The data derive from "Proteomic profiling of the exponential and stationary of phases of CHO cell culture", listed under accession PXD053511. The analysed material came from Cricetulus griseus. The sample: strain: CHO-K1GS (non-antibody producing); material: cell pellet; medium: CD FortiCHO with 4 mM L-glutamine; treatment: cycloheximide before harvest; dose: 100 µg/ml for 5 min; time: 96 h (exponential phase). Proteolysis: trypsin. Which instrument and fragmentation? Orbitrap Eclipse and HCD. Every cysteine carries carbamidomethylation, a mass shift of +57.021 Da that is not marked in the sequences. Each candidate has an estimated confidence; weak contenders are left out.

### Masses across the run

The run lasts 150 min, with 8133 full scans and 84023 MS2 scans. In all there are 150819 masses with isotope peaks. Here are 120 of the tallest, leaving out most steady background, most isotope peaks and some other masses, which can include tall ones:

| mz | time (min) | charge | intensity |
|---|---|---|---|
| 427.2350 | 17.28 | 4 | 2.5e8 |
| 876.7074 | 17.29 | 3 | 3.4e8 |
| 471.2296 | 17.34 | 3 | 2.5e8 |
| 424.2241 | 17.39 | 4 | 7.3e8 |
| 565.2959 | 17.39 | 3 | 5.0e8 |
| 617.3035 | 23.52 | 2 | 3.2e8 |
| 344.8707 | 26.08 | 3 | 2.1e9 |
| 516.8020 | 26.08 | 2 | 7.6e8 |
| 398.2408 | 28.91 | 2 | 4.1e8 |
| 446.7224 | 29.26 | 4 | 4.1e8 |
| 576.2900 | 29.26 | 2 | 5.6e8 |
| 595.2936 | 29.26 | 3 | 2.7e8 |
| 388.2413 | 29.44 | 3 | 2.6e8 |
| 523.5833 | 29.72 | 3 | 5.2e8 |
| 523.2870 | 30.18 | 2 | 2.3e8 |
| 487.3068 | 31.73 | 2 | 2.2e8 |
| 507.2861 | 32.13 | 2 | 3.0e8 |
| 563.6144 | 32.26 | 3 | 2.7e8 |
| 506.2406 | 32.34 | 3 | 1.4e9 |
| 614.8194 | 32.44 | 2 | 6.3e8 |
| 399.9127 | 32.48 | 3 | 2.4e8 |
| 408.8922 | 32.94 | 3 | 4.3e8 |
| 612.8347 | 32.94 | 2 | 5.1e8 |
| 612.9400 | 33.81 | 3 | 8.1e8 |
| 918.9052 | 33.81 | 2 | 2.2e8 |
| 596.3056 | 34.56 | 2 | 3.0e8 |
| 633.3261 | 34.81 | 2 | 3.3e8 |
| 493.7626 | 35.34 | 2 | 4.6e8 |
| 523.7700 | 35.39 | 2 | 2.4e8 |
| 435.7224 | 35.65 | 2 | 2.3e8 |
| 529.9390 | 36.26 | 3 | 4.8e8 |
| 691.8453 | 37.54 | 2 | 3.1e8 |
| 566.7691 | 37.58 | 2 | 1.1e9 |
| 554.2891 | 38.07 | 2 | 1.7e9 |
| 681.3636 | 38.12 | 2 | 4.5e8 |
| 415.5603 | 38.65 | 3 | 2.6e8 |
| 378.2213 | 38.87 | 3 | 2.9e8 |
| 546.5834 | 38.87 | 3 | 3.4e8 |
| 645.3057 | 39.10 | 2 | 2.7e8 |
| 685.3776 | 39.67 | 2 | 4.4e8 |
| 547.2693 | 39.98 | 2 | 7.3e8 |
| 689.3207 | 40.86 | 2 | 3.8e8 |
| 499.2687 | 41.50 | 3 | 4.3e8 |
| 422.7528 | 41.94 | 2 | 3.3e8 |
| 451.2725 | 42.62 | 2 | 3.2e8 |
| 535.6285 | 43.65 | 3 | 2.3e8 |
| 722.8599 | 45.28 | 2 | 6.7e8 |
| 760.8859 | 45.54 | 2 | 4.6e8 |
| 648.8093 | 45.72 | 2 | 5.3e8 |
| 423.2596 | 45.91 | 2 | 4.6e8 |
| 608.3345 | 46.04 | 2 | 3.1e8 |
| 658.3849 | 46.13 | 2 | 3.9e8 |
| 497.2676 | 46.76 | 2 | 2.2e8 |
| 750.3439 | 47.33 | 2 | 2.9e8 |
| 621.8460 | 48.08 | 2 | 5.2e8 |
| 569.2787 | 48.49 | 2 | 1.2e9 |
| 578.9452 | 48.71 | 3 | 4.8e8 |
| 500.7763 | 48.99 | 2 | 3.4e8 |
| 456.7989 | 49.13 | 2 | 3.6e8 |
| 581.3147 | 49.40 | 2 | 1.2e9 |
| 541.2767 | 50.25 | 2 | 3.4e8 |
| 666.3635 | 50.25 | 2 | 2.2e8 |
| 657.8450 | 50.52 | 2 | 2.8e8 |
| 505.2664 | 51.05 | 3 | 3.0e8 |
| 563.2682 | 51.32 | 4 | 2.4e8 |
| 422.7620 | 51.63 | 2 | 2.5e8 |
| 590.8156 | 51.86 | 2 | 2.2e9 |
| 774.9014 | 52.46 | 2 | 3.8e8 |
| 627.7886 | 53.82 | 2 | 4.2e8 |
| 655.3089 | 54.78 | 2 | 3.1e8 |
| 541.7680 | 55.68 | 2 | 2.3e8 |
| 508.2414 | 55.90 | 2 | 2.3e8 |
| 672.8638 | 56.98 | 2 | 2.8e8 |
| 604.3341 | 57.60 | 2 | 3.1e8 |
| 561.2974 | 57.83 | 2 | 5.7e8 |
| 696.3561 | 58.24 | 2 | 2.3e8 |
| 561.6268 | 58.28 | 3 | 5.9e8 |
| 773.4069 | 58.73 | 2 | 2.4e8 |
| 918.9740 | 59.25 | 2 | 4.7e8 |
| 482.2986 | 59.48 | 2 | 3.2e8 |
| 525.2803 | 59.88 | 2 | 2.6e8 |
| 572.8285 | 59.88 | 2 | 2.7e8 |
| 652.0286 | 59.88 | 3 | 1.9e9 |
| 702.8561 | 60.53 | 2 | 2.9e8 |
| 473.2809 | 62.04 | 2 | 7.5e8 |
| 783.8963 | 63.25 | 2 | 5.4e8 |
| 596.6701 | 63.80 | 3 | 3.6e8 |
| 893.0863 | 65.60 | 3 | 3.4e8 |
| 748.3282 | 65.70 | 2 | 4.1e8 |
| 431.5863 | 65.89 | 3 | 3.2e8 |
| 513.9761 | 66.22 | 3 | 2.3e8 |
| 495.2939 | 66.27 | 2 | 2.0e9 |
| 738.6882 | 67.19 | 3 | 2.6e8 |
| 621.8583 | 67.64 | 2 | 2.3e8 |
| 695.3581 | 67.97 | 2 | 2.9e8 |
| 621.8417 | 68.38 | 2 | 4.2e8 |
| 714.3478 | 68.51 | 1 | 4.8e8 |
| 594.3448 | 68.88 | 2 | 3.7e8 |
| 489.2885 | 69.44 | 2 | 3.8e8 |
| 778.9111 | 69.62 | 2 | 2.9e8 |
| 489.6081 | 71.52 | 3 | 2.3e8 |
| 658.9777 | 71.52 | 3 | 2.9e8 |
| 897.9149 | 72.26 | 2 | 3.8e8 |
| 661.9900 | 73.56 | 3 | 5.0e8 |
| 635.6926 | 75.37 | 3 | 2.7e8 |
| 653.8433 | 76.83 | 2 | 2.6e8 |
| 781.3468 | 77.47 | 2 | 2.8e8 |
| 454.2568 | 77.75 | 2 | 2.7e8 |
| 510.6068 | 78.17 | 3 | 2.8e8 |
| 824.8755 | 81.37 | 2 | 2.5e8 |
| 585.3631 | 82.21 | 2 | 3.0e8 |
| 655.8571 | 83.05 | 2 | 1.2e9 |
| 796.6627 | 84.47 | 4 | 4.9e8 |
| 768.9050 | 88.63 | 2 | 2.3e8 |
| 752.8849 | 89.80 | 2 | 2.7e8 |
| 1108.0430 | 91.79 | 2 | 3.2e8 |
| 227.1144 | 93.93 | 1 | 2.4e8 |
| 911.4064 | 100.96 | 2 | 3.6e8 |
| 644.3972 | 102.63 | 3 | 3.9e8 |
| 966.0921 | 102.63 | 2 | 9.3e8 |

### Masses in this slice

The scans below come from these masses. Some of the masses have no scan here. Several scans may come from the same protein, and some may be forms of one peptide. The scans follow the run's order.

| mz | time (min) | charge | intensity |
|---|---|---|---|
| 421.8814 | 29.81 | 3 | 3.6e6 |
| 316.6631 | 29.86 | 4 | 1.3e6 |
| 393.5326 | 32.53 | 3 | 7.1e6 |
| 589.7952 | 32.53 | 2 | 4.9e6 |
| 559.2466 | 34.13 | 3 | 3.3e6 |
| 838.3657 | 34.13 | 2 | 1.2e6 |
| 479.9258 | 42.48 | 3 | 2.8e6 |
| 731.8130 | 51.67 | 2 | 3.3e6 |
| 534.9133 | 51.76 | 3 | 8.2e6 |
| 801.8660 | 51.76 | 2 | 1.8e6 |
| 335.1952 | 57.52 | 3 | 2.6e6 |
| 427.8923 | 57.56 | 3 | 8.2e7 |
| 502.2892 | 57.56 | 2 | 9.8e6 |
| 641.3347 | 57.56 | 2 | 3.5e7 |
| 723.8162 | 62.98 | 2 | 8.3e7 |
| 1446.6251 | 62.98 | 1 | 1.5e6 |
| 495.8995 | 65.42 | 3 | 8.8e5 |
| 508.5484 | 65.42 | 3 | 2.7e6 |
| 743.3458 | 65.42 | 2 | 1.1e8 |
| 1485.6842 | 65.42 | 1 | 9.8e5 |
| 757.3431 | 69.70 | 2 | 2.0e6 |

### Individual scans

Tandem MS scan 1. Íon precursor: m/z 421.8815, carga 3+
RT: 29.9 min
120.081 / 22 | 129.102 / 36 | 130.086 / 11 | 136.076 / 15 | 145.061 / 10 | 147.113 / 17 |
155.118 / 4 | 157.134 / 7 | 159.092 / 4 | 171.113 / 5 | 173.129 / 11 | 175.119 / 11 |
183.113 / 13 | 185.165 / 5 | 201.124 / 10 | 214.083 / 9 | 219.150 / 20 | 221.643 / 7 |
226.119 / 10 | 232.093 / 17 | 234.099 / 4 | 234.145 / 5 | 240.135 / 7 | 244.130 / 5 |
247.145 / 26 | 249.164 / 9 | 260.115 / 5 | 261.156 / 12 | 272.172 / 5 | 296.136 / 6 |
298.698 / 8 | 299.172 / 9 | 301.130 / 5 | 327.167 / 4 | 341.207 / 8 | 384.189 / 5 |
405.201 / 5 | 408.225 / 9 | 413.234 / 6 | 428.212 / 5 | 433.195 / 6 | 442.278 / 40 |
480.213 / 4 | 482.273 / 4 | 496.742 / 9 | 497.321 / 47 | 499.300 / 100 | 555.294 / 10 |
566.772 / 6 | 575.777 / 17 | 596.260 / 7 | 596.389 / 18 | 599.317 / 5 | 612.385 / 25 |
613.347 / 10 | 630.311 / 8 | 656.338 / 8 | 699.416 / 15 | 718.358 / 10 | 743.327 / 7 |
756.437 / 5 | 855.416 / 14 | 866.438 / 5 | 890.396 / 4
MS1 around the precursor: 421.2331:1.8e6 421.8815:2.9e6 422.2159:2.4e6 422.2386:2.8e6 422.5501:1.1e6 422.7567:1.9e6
Rank 1: LGTHHYFFNK
Posterior probability: 99%
Annotation:
147.113 y1
261.156 y2
408.225 y3
555.294 y4
718.358 y5
855.416 y6
428.212 y6++
496.742 y7++
575.777 y9++
384.189 y9+++
171.113 b2
129.102 y1-H2O
130.086 y1-NH3
244.130 y2-NH3
566.772 y9-H2O++
296.136 internal GTH
433.195 internal GTHH
120.081 imm F
136.076 imm Y
Probably co-isolated: SGSLGPGLR, charge 2, m/z 422.24; its peaks: b2 145.061, y1 175.119, b3 232.093, y4 442.278, y5 499.300, y6 612.385, y7 699.416, y8 756.437

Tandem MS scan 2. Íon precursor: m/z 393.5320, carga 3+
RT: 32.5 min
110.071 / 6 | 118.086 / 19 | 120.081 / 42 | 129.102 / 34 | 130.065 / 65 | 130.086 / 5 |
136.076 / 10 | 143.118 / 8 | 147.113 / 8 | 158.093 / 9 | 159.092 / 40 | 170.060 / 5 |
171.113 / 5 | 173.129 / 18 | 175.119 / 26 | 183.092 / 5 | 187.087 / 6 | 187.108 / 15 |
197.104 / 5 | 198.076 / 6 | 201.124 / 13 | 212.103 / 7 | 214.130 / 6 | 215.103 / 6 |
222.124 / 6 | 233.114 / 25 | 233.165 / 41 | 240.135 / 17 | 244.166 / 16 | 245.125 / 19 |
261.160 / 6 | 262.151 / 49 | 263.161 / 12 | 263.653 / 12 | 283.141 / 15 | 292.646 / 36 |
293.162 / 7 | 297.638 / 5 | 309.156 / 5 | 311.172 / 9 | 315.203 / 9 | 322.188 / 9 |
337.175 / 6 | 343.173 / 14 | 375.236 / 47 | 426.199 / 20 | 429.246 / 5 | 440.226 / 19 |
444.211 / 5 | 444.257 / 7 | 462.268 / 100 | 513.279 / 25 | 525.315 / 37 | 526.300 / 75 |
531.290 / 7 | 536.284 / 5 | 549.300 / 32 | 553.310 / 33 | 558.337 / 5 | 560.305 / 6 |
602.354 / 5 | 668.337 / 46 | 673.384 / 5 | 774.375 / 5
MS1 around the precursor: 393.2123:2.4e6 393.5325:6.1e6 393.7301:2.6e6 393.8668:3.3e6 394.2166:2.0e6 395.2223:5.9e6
Rank 1: EKADWSSLSR
Posterior probability: 99%
Annotation:
175.119 y1
262.151 y2
375.236 y3
462.268 y4
549.300 y5
444.211 b4
158.093 y1-NH3
245.125 y2-NH3
444.257 y4-H2O
531.290 y5-H2O
240.135 b2-H2O
311.172 b3-H2O
426.199 b4-H2O
159.092 imm W

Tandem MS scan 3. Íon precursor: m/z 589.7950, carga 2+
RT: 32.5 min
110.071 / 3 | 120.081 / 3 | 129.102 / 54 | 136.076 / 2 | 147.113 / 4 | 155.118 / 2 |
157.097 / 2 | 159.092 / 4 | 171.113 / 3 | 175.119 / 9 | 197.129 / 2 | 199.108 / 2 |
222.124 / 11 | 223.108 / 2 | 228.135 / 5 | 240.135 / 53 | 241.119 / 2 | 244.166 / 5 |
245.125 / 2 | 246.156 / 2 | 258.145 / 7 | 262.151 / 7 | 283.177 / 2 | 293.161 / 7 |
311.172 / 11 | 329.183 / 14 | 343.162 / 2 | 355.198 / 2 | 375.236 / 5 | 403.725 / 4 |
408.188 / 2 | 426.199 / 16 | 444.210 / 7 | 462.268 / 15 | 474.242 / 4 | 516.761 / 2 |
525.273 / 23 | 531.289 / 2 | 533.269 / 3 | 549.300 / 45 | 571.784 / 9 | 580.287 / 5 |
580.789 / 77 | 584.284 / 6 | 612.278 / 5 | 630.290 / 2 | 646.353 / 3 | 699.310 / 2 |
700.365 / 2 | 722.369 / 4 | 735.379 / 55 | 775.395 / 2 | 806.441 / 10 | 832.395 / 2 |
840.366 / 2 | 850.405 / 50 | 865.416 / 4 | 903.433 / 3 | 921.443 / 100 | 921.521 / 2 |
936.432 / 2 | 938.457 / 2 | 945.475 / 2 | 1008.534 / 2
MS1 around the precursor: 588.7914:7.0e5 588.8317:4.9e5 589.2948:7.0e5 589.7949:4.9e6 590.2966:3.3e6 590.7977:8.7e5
The same neutral mass as scan 2, in a different charge state and at about the same time. Recurring here: scan 2's b4, y1, y2, y3, y4 and y5.
Rank 1: EKADWSSLSR
Posterior probability: 99%
Annotation:
175.119 y1
262.151 y2
375.236 y3
462.268 y4
549.300 y5
735.379 y6
850.405 y7
921.443 y8
525.273 y9++
258.145 b2
329.183 b3
444.210 b4
630.290 b5
245.125 y2-NH3
531.289 y5-H2O
832.395 y7-H2O
903.433 y8-H2O
516.761 y9-NH3++
240.135 b2-H2O
241.119 b2-NH3
311.172 b3-H2O
426.199 b4-H2O
612.278 b5-H2O
699.310 b6-H2O
580.789 precursor-H2O++
159.092 imm W

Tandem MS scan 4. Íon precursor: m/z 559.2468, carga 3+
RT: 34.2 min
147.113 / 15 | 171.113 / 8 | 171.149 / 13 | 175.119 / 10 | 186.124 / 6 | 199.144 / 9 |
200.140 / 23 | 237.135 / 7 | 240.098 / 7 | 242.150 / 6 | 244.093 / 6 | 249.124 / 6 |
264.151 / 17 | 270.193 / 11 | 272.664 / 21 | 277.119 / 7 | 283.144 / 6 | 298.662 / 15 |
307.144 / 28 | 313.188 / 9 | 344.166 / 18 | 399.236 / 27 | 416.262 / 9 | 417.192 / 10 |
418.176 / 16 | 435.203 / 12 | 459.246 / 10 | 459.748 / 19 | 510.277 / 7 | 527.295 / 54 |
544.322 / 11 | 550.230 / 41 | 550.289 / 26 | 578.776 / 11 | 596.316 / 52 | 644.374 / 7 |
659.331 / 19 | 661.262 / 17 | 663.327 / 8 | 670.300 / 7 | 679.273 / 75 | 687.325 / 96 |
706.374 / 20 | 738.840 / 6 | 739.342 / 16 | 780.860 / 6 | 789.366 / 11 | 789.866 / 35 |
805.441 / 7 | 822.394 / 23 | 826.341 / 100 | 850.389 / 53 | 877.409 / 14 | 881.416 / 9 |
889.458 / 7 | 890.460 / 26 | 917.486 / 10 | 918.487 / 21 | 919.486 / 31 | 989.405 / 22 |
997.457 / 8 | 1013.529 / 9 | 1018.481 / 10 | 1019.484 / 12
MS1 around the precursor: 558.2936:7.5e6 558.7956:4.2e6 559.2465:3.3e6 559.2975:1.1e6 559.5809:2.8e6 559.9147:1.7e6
Rank 1: RIEQCYFEDQCK
Posterior probability: 99%
Annotation:
147.113 y1
307.144 y2
435.203 y3
550.230 y4
679.273 y5
826.341 y6
989.405 y7
270.193 b2
399.236 b3
527.295 b4
264.151 b4++
687.325 b5
344.166 b5++
850.389 b6
997.457 b7
417.192 y3-H2O
418.176 y3-NH3
661.262 y5-H2O
670.300 b5-NH3
659.331 a5
822.394 a6
244.093 internal DQ
249.124 internal FE-CO
277.119 internal FE

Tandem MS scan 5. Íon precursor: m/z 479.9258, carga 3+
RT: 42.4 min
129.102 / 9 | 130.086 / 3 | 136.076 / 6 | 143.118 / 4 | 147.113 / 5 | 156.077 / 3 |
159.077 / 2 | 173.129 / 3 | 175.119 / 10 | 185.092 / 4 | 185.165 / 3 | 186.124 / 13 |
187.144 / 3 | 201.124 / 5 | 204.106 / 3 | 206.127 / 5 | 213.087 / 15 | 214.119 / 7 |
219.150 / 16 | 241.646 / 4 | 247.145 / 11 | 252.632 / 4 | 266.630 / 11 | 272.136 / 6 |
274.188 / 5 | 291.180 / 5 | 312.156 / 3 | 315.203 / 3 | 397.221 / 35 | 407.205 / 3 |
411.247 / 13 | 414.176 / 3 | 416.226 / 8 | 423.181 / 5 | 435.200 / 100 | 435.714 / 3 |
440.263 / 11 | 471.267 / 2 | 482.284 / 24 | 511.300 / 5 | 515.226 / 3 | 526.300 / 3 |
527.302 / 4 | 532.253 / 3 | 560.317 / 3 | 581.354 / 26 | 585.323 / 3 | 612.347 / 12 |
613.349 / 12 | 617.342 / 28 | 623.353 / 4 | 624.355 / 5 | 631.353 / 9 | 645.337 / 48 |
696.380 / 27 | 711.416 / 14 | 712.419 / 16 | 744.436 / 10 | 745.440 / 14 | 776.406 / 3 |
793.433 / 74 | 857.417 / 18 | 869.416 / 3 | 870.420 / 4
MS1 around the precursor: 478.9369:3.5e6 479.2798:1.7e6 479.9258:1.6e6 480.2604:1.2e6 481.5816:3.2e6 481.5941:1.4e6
Rank 1: RDYPLPDVAHVR
Posterior probability: 99%
Annotation:
175.119 y1
274.188 y2
411.247 y3
206.127 y3++
482.284 y4
241.646 y4++
581.354 y5
291.180 y5++
696.380 y6
793.433 y7
397.221 y7++
272.136 b2
435.200 b3
532.253 b4
266.630 b4++
645.337 b5
857.417 b7
776.406 y7-NH3
515.226 b4-NH3
407.205 a3
617.342 a5
185.092 internal PD-CO
213.087 internal PD
312.156 internal PDV
136.076 imm Y

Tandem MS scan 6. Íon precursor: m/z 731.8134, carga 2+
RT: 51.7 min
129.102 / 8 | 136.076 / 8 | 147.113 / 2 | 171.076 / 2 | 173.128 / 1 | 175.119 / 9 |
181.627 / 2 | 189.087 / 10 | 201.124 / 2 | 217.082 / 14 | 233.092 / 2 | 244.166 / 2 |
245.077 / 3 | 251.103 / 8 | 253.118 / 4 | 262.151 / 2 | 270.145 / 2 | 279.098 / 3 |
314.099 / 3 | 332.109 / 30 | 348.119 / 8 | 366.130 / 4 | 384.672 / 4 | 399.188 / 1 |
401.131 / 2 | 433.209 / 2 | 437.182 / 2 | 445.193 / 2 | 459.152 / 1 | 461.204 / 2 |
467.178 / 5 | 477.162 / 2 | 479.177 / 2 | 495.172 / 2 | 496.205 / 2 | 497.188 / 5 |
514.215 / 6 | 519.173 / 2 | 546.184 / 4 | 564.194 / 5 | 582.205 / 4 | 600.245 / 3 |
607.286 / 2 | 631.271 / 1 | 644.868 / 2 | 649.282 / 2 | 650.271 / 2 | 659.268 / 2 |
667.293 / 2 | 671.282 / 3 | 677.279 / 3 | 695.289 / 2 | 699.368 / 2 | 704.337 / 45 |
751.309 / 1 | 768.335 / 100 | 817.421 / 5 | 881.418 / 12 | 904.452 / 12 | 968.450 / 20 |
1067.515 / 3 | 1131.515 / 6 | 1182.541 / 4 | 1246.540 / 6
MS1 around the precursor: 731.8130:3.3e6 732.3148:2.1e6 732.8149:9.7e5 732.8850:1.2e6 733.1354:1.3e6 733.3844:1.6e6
Rank 1: SEDYSLPAYM(ox)DR
Posterior probability: 99%
Annotation:
175.119 y1
437.182 y3
600.245 y4
671.282 y5
768.335 y6
384.672 y6++
881.418 y7
968.450 y8
1131.515 y9
1246.540 y10
217.082 b2
332.109 b3
495.172 b4
582.205 b5
695.289 b6
607.286 y5-CH4SO
704.337 y6-CH4SO
751.309 y6-NH3
817.421 y7-CH4SO
904.452 y8-CH4SO
1067.515 y9-CH4SO
1182.541 y10-CH4SO
314.099 b3-H2O
477.162 b4-H2O
564.194 b5-H2O
677.279 b6-H2O
189.087 a2
467.178 a4
667.293 a6
173.128 internal SL-CO
201.124 internal SL
233.092 internal YS-H2O
245.077 internal ED
251.103 internal YS
279.098 internal DY
348.119 internal DYS-H2O
366.130 internal DYS
136.076 imm Y

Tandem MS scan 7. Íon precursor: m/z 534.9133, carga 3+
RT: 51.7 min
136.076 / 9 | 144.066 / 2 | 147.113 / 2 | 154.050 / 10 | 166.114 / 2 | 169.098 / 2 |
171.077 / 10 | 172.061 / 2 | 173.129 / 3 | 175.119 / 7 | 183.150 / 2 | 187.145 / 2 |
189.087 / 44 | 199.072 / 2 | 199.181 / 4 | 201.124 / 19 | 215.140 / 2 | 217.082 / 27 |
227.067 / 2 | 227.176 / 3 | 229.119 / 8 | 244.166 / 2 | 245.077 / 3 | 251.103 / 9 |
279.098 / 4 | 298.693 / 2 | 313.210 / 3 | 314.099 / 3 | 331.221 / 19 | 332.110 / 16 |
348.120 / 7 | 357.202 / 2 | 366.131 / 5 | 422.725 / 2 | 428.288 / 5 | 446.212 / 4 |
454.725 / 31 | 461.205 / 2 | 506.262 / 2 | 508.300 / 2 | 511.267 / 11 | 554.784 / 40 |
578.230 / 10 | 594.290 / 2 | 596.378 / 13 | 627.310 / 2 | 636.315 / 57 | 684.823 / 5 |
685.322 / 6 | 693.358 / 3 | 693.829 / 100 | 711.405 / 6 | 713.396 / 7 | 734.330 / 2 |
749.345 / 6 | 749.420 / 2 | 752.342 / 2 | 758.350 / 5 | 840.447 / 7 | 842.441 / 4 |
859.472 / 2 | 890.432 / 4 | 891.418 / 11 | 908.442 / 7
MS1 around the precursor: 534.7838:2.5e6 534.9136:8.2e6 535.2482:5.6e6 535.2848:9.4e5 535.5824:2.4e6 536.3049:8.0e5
Against scan 6, this peptide measures about 140.11 Da heavier. Recurring here: scan 6's b2, b3 and y1. Shifted by that mass, divided by the ion's charge: scan 6's y6 to 908.442 (y7 here), y6++ to 454.725 (y7++ here).
Rank 1: SEDYSLPAYMDRR
Posterior probability: 99%
Annotation:
175.119 y1
331.221 y2
166.114 y2++
908.442 y7
454.725 y7++
511.267 y8++
554.784 y9++
636.315 y10++
693.829 y11++
758.350 y12++
217.082 b2
332.110 b3
313.210 y2-H2O
890.432 y7-H2O
891.418 y7-NH3
446.212 y7-NH3++
627.310 y10-H2O++
684.823 y11-H2O++
685.322 y11-NH3++
749.345 y12-H2O++
199.072 b2-H2O
314.099 b3-H2O
189.087 a2
169.098 internal PA
173.129 internal SL-CO
201.124 internal SL
227.067 internal ED-H2O
245.077 internal ED
251.103 internal YS
279.098 internal DY
348.120 internal DYS-H2O
366.131 internal DYS
578.230 internal PAYMD
734.330 internal PAYMDR
136.076 imm Y

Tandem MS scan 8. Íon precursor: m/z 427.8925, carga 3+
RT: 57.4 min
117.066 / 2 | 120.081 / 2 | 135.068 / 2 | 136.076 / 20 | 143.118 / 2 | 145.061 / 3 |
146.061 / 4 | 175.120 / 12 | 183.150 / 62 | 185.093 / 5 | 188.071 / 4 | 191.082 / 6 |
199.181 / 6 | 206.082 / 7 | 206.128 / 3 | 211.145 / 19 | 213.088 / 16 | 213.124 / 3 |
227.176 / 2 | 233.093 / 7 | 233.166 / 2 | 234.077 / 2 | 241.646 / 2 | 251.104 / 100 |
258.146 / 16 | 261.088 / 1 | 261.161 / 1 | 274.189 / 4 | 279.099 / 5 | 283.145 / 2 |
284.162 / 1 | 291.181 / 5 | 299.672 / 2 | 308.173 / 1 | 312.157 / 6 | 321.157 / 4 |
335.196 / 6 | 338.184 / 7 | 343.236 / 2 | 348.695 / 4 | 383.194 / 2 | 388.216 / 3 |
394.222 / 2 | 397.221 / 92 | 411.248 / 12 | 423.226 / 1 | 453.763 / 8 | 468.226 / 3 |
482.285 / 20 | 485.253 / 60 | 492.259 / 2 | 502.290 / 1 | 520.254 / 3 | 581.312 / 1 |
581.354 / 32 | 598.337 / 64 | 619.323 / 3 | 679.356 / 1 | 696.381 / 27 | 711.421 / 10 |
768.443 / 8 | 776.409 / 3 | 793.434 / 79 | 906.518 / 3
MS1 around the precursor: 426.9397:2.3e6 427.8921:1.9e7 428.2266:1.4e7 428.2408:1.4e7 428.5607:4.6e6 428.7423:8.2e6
Relative to scan 5, the neutral mass is about 156.10 Da lighter. Shared peaks include that scan's y3++, y4, y4++, y5, y5++, y6, y7 and y7++. Shifted by that mass: scan 5's b3 to 279.099 (b2 here).
Rank 1: DYPLPDVAHVR
Posterior probability: 99%
Annotation:
175.120 y1
274.189 y2
411.248 y3
206.128 y3++
482.285 y4
241.646 y4++
581.354 y5
291.181 y5++
696.381 y6
348.695 y6++
793.434 y7
397.221 y7++
906.518 y8
453.763 y8++
502.290 y9++
335.196 y9+++
279.099 b2
394.222 y3-NH3
679.356 y6-NH3
776.409 y7-NH3
388.216 y7-H2O++
261.088 b2-H2O
251.104 a2
183.150 internal PL-CO
185.093 internal PD-CO
211.145 internal PL
213.088 internal PD
308.173 internal VAH
312.157 internal PDV
383.194 internal PDVA
423.226 internal PLPD
520.254 internal PDVAH
619.323 internal PDVAHV
136.076 imm Y
Probably co-isolated: SGLIFYR, charge 2, m/z 428.24; its peaks: b2 145.061, b3 258.146, y2 338.184, y3 485.253, y4 598.337, y5 711.421, y6 768.443

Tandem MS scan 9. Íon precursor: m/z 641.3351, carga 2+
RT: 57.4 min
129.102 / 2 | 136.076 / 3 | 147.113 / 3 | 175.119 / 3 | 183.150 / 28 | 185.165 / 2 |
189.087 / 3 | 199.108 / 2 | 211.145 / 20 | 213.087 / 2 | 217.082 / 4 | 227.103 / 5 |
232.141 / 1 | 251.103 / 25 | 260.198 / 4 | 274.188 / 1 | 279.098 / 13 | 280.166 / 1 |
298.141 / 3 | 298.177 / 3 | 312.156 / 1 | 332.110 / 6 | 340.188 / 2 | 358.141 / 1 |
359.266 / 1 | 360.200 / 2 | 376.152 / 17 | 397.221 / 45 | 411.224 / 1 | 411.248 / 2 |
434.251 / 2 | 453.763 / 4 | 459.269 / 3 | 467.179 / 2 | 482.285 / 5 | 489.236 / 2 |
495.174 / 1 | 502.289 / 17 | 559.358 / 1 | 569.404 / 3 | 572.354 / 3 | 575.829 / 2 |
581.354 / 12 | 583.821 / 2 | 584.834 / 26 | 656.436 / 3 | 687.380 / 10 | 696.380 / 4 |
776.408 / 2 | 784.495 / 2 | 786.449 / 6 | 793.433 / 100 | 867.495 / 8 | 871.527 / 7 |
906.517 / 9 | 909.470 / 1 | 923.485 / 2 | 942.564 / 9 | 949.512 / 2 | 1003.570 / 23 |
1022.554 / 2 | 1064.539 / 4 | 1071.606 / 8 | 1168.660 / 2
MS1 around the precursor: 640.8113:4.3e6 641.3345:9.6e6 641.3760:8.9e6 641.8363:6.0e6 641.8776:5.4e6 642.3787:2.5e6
The same neutral mass as scan 8, in a different charge state and at about the same time. The peaks in common include that scan's y4, y5, y6, y7, y7++, y8, y8++ and y9++.
Rank 1: DYPLPDVAHVR
Posterior probability: 99%
Annotation:
175.119 y1
274.188 y2
411.248 y3
482.285 y4
581.354 y5
696.380 y6
793.433 y7
397.221 y7++
906.517 y8
453.763 y8++
1003.570 y9
502.289 y9++
583.821 y10++
279.098 b2
376.152 b3
489.236 b4
776.408 y7-NH3
358.141 b3-H2O
251.103 a2
213.087 internal PD
312.156 internal PDV
136.076 imm Y
Probably co-isolated: LPEASQSPLVLK, charge 2, m/z 641.38; its peaks: y1 147.113, b2 211.145, y2 260.198, b3 340.188, y3 359.266, b4 411.224, y5 569.404, y6 656.436, y7 784.495, y8 871.527, b9 923.485, y9 942.564, b10 1022.554, y10 1071.606, y11 1168.660

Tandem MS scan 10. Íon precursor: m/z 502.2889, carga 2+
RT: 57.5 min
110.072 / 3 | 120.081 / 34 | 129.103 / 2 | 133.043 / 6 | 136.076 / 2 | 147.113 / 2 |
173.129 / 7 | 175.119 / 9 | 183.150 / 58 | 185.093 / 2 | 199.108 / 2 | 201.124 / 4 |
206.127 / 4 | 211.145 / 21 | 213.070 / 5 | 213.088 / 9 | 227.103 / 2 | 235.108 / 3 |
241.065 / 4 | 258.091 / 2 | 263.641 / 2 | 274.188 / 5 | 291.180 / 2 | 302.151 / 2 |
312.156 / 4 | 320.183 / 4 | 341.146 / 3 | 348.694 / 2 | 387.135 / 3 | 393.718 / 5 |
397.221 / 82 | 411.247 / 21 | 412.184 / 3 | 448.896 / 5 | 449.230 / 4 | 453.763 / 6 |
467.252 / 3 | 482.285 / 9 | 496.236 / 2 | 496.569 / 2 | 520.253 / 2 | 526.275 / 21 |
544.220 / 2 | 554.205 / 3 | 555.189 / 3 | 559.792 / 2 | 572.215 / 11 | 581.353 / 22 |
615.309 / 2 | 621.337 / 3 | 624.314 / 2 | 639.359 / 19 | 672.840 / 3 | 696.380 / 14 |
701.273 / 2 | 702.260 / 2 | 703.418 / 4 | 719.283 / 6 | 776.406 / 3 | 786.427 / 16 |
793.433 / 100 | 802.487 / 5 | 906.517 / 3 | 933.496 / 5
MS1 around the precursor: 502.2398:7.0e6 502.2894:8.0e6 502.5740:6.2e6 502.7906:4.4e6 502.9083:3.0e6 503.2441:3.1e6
Against scan 9, the neutral mass is about 278.09 Da lighter. The two peak together, so the shorter may have broken off the longer in the ion source. Shared peaks include that scan's y3, y4, y5, y6, y7, y7++, y8 and y8++. Shifted by that mass: that scan's b4 to 211.145 (b2 here).
Rank 1: PLPDVAHVR
Posterior probability: 99%
Annotation:
175.119 y1
274.188 y2
411.247 y3
482.285 y4
581.353 y5
291.180 y5++
696.380 y6
348.694 y6++
793.433 y7
397.221 y7++
906.517 y8
453.763 y8++
211.145 b2
776.406 y7-NH3
183.150 a2
185.093 internal PD-CO
213.088 internal PD
312.156 internal PDV
520.253 internal PDVAH
110.072 imm H

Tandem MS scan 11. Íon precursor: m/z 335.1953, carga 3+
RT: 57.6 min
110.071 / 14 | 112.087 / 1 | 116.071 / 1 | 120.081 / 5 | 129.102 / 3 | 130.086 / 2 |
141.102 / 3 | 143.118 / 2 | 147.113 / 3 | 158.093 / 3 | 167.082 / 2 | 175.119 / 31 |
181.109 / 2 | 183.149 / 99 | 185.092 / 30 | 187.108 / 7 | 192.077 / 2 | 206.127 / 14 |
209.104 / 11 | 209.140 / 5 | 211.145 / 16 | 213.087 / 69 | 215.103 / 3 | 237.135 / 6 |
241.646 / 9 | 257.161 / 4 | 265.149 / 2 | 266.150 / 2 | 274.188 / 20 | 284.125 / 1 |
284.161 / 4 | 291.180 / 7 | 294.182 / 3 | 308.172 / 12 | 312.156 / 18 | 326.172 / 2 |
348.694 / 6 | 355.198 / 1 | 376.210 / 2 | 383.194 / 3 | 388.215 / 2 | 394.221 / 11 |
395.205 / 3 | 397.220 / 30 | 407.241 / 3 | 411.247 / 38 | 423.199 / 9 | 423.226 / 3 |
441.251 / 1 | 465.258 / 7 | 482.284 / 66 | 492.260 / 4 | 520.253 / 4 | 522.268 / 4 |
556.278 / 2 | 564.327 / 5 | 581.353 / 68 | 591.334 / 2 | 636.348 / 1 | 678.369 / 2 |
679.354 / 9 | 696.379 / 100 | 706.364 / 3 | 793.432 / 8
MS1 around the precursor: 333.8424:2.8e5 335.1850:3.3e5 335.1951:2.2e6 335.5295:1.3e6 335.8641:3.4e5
Same neutral mass as scan 10, in a different charge state and at about the same time. Recurring here: that scan's y3, y4, y5, y5++, y6, y6++, y7 and y7++.
Rank 1: PLPDVAHVR
Posterior probability: 99%
Annotation:
175.119 y1
274.188 y2
411.247 y3
206.127 y3++
482.284 y4
241.646 y4++
581.353 y5
291.180 y5++
696.379 y6
348.694 y6++
793.432 y7
397.220 y7++
265.149 y7+++
211.145 b2
423.226 b4
158.093 y1-NH3
257.161 y2-NH3
394.221 y3-NH3
465.258 y4-NH3
564.327 y5-NH3
678.369 y6-H2O
679.354 y6-NH3
388.215 y7-H2O++
183.149 a2
181.109 internal AH-CO
185.092 internal PD-CO
187.108 internal DV-CO
209.104 internal AH
209.140 internal HV-CO
213.087 internal PD
215.103 internal DV
237.135 internal HV
308.172 internal VAH
312.156 internal PDV
326.172 internal LPD
383.194 internal PDVA
407.241 internal VAHV
423.199 internal DVAH
520.253 internal PDVAH
110.071 imm H
112.087 imm R-NH3

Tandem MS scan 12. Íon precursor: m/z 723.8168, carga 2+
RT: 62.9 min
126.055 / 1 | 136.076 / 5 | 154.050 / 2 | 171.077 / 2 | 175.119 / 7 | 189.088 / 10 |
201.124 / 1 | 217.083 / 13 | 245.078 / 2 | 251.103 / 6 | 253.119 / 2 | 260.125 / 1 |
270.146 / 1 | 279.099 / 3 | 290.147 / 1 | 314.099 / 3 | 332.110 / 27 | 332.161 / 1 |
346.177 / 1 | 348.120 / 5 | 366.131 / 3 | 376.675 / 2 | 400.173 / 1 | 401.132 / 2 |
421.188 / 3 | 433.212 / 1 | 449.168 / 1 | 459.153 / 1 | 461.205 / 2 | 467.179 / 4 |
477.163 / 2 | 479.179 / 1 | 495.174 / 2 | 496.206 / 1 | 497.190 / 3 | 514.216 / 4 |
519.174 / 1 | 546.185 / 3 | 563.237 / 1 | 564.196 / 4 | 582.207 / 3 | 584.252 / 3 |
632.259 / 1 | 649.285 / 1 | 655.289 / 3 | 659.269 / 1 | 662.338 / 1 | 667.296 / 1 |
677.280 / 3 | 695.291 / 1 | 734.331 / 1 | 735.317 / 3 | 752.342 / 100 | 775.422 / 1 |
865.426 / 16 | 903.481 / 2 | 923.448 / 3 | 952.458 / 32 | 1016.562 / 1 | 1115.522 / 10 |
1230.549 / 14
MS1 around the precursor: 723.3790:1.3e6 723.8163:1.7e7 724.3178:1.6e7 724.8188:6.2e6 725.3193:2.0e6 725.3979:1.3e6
Compared with scan 6, this peptide measures about 15.99 Da lighter. Recurring here: that scan's b2, b3, b4, b5, b6 and y1. Moved by the same mass, divided by the ion's charge: that scan's y3 to 421.188, y4 to 584.252, y5 to 655.289, y6 to 752.342, y6++ to 376.675.
Rank 1: SEDYSLPAYMDR
Posterior probability: 99%
Annotation:
175.119 y1
290.147 y2
421.188 y3
584.252 y4
655.289 y5
752.342 y6
376.675 y6++
865.426 y7
433.212 y7++
952.458 y8
1115.522 y9
1230.549 y10
217.083 b2
332.110 b3
495.174 b4
582.207 b5
695.291 b6
734.331 y6-H2O
735.317 y6-NH3
314.099 b3-H2O
477.163 b4-H2O
564.196 b5-H2O
677.280 b6-H2O
189.088 a2
467.179 a4
667.296 a6
201.124 internal SL
245.078 internal ED
251.103 internal YS
279.099 internal DY
332.161 internal PAY
348.120 internal DYS-H2O
366.131 internal DYS
136.076 imm Y

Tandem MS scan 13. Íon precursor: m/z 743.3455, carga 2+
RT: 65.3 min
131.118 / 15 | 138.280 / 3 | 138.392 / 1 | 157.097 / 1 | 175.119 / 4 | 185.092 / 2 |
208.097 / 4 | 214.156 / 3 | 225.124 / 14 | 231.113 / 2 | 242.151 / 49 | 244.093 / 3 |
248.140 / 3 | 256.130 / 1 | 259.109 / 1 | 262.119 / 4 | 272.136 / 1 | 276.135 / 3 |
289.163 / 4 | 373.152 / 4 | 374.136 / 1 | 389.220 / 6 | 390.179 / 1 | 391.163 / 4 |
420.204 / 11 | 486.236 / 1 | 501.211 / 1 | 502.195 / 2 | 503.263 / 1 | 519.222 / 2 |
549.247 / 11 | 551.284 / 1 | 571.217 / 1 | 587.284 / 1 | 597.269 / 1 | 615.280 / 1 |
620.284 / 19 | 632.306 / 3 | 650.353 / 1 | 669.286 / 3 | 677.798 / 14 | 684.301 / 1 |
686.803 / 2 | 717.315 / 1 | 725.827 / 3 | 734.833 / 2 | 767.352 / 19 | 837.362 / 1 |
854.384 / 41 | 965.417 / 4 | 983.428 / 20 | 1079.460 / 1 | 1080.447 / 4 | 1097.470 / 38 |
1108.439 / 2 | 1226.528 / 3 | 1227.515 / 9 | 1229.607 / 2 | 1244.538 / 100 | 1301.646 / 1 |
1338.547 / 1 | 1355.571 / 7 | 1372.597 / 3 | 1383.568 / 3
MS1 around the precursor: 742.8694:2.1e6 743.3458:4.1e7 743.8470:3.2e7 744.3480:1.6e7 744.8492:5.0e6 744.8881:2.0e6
Rank 1: IQFNESFAEMNR
Posterior probability: 99%
Annotation:
175.119 y1
289.163 y2
420.204 y3
549.247 y4
620.284 y5
767.352 y6
854.384 y7
983.428 y8
1097.470 y9
1244.538 y10
1372.597 y11
686.803 y11++
242.151 b2
389.220 b3
503.263 b4
632.306 b5
272.136 y2-NH3
837.362 y7-NH3
965.417 y8-H2O
1079.460 y9-H2O
1080.447 y9-NH3
1226.528 y10-H2O
1227.515 y10-NH3
1355.571 y11-NH3
677.798 y11-H2O++
225.124 b2-NH3
486.236 b4-NH3
615.280 b5-NH3
214.156 a2
734.833 precursor-NH3++
244.093 internal NE
248.140 internal QF-CO
262.119 internal FN
276.135 internal QF
373.152 internal FNE-H2O
390.179 internal QFN
391.163 internal FNE
519.222 internal QFNE
Probably co-isolated: SPASDTYIVFGEAK, charge 2, m/z 742.87; its peaks: b2 185.092, b3 256.130, y5 551.284, y6 650.353, y11 1229.607

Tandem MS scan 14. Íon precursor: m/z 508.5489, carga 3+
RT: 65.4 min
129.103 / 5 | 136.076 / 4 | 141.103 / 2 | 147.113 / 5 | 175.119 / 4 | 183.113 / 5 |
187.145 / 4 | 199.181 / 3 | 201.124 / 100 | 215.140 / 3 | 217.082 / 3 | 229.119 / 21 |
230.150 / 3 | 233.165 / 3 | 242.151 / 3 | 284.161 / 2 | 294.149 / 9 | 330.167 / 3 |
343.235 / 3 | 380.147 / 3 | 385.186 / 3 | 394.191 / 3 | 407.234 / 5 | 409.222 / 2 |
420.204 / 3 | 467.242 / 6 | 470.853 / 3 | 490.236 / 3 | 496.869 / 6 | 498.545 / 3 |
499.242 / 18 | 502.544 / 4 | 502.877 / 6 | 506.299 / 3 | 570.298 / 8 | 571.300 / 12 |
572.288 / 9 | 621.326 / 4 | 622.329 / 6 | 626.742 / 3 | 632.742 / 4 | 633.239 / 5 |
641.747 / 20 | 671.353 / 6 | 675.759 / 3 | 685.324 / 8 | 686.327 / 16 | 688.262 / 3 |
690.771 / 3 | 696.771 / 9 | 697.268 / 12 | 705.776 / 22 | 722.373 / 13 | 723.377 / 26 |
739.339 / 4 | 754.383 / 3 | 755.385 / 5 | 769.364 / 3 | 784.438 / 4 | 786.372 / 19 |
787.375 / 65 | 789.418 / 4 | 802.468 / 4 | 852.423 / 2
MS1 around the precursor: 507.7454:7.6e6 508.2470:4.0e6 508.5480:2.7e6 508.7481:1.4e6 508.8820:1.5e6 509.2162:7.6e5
Rank 1: unassigned

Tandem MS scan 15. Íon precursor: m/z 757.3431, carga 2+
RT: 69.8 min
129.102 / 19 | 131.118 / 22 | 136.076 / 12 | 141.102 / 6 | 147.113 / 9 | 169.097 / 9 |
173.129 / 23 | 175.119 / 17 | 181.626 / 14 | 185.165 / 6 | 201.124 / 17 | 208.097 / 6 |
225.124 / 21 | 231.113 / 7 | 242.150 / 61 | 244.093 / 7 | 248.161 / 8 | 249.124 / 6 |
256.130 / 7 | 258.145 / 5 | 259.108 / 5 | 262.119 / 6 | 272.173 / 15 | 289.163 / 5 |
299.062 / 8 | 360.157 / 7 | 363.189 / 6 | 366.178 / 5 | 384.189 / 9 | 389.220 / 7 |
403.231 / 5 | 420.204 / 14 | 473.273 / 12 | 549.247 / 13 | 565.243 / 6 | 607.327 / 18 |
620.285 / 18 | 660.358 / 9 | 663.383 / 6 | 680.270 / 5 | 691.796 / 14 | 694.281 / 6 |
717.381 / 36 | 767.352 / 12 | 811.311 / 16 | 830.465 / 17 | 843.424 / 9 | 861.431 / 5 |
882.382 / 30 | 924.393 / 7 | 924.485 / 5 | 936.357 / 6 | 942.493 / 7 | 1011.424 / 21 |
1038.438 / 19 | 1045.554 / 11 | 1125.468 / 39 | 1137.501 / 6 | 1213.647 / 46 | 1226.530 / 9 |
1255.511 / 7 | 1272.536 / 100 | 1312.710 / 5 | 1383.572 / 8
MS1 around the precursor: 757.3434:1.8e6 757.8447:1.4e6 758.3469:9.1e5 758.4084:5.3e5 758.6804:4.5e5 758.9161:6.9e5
Compared with scan 13, this peptide measures about 28.00 Da heavier. Shared peaks include that scan's b2, b3, y1, y2, y3, y4, y5 and y6. Moved by the same mass: that scan's y7 to 882.382, y8 to 1011.424, y9 to 1125.468, y10 to 1272.536.
Rank 1: IQFNES(fo)FAEMNR
Posterior probability: 90%
Annotation:
175.119 y1
289.163 y2
420.204 y3
549.247 y4
620.285 y5
767.352 y6
882.382 y7
1011.424 y8
1125.468 y9
1272.536 y10
242.150 b2
389.220 b3
1255.511 y10-NH3
1383.572 y11-NH3
691.796 y11-H2O++
225.124 b2-NH3
244.093 internal NE
262.119 internal FN

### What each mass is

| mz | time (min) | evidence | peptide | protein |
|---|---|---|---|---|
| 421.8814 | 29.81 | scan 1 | LGTHHYFFNK | Metaxin-2 (A0A8C2M4R6) |
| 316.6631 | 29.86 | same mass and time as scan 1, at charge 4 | LGTHHYFFNK | Metaxin-2 (A0A8C2M4R6) |
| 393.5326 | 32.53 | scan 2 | EKADWSSLSR | Cytochrome c oxidase subunit 4 (G3GRW1) |
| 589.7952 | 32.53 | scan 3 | EKADWSSLSR | Cytochrome c oxidase subunit 4 (G3GRW1) |
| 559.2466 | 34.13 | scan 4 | RIEQCYFEDQCK | Metaxin-2 (A0A8C2M4R6) |
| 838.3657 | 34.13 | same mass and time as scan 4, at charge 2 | RIEQCYFEDQCK | Metaxin-2 (A0A8C2M4R6) |
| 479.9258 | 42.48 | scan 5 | RDYPLPDVAHVR | Cytochrome c oxidase subunit 4 (G3GRW1) |
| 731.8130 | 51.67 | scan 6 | SEDYSLPAYM(ox)DR | Cytochrome c oxidase subunit 4 (G3GRW1) |
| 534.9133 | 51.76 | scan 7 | SEDYSLPAYMDRR | Cytochrome c oxidase subunit 4 (G3GRW1) |
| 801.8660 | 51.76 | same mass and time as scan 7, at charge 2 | SEDYSLPAYMDRR | Cytochrome c oxidase subunit 4 (G3GRW1) |
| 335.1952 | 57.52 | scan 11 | PLPDVAHVR | Cytochrome c oxidase subunit 4 (G3GRW1) |
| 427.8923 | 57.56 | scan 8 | DYPLPDVAHVR | Cytochrome c oxidase subunit 4 (G3GRW1) |
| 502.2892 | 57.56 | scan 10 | PLPDVAHVR | Cytochrome c oxidase subunit 4 (G3GRW1) |
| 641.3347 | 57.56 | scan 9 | DYPLPDVAHVR | Cytochrome c oxidase subunit 4 (G3GRW1) |
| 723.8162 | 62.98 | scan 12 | SEDYSLPAYMDR | Cytochrome c oxidase subunit 4 (G3GRW1) |
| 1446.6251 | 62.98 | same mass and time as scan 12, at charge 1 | SEDYSLPAYMDR | Cytochrome c oxidase subunit 4 (G3GRW1) |
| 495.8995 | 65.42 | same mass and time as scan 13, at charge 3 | IQFNESFAEMNR | Cytochrome c oxidase subunit 4 (G3GRW1) |
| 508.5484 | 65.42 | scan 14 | not assigned | - |
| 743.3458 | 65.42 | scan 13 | IQFNESFAEMNR | Cytochrome c oxidase subunit 4 (G3GRW1) |
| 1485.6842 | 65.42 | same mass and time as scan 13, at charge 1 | IQFNESFAEMNR | Cytochrome c oxidase subunit 4 (G3GRW1) |
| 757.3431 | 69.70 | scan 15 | IQFNES(fo)FAEMNR | Cytochrome c oxidase subunit 4 (G3GRW1) |

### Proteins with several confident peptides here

- Scans 1 and 4: 2 peptides of Metaxin-2 (A0A8C2M4R6). These scans cover residues 197-206 and 248-259 of its 263 residues.
- Scans 2, 3, 5, 6, 7, 8, 9, 10, 11, 12, 13 and 15: 7 peptides of Cytochrome c oxidase subunit 4 (LOC100770670, G3GRW1). These scans cover residues 30-53, 66-75 and 84-95 of its 169 residues.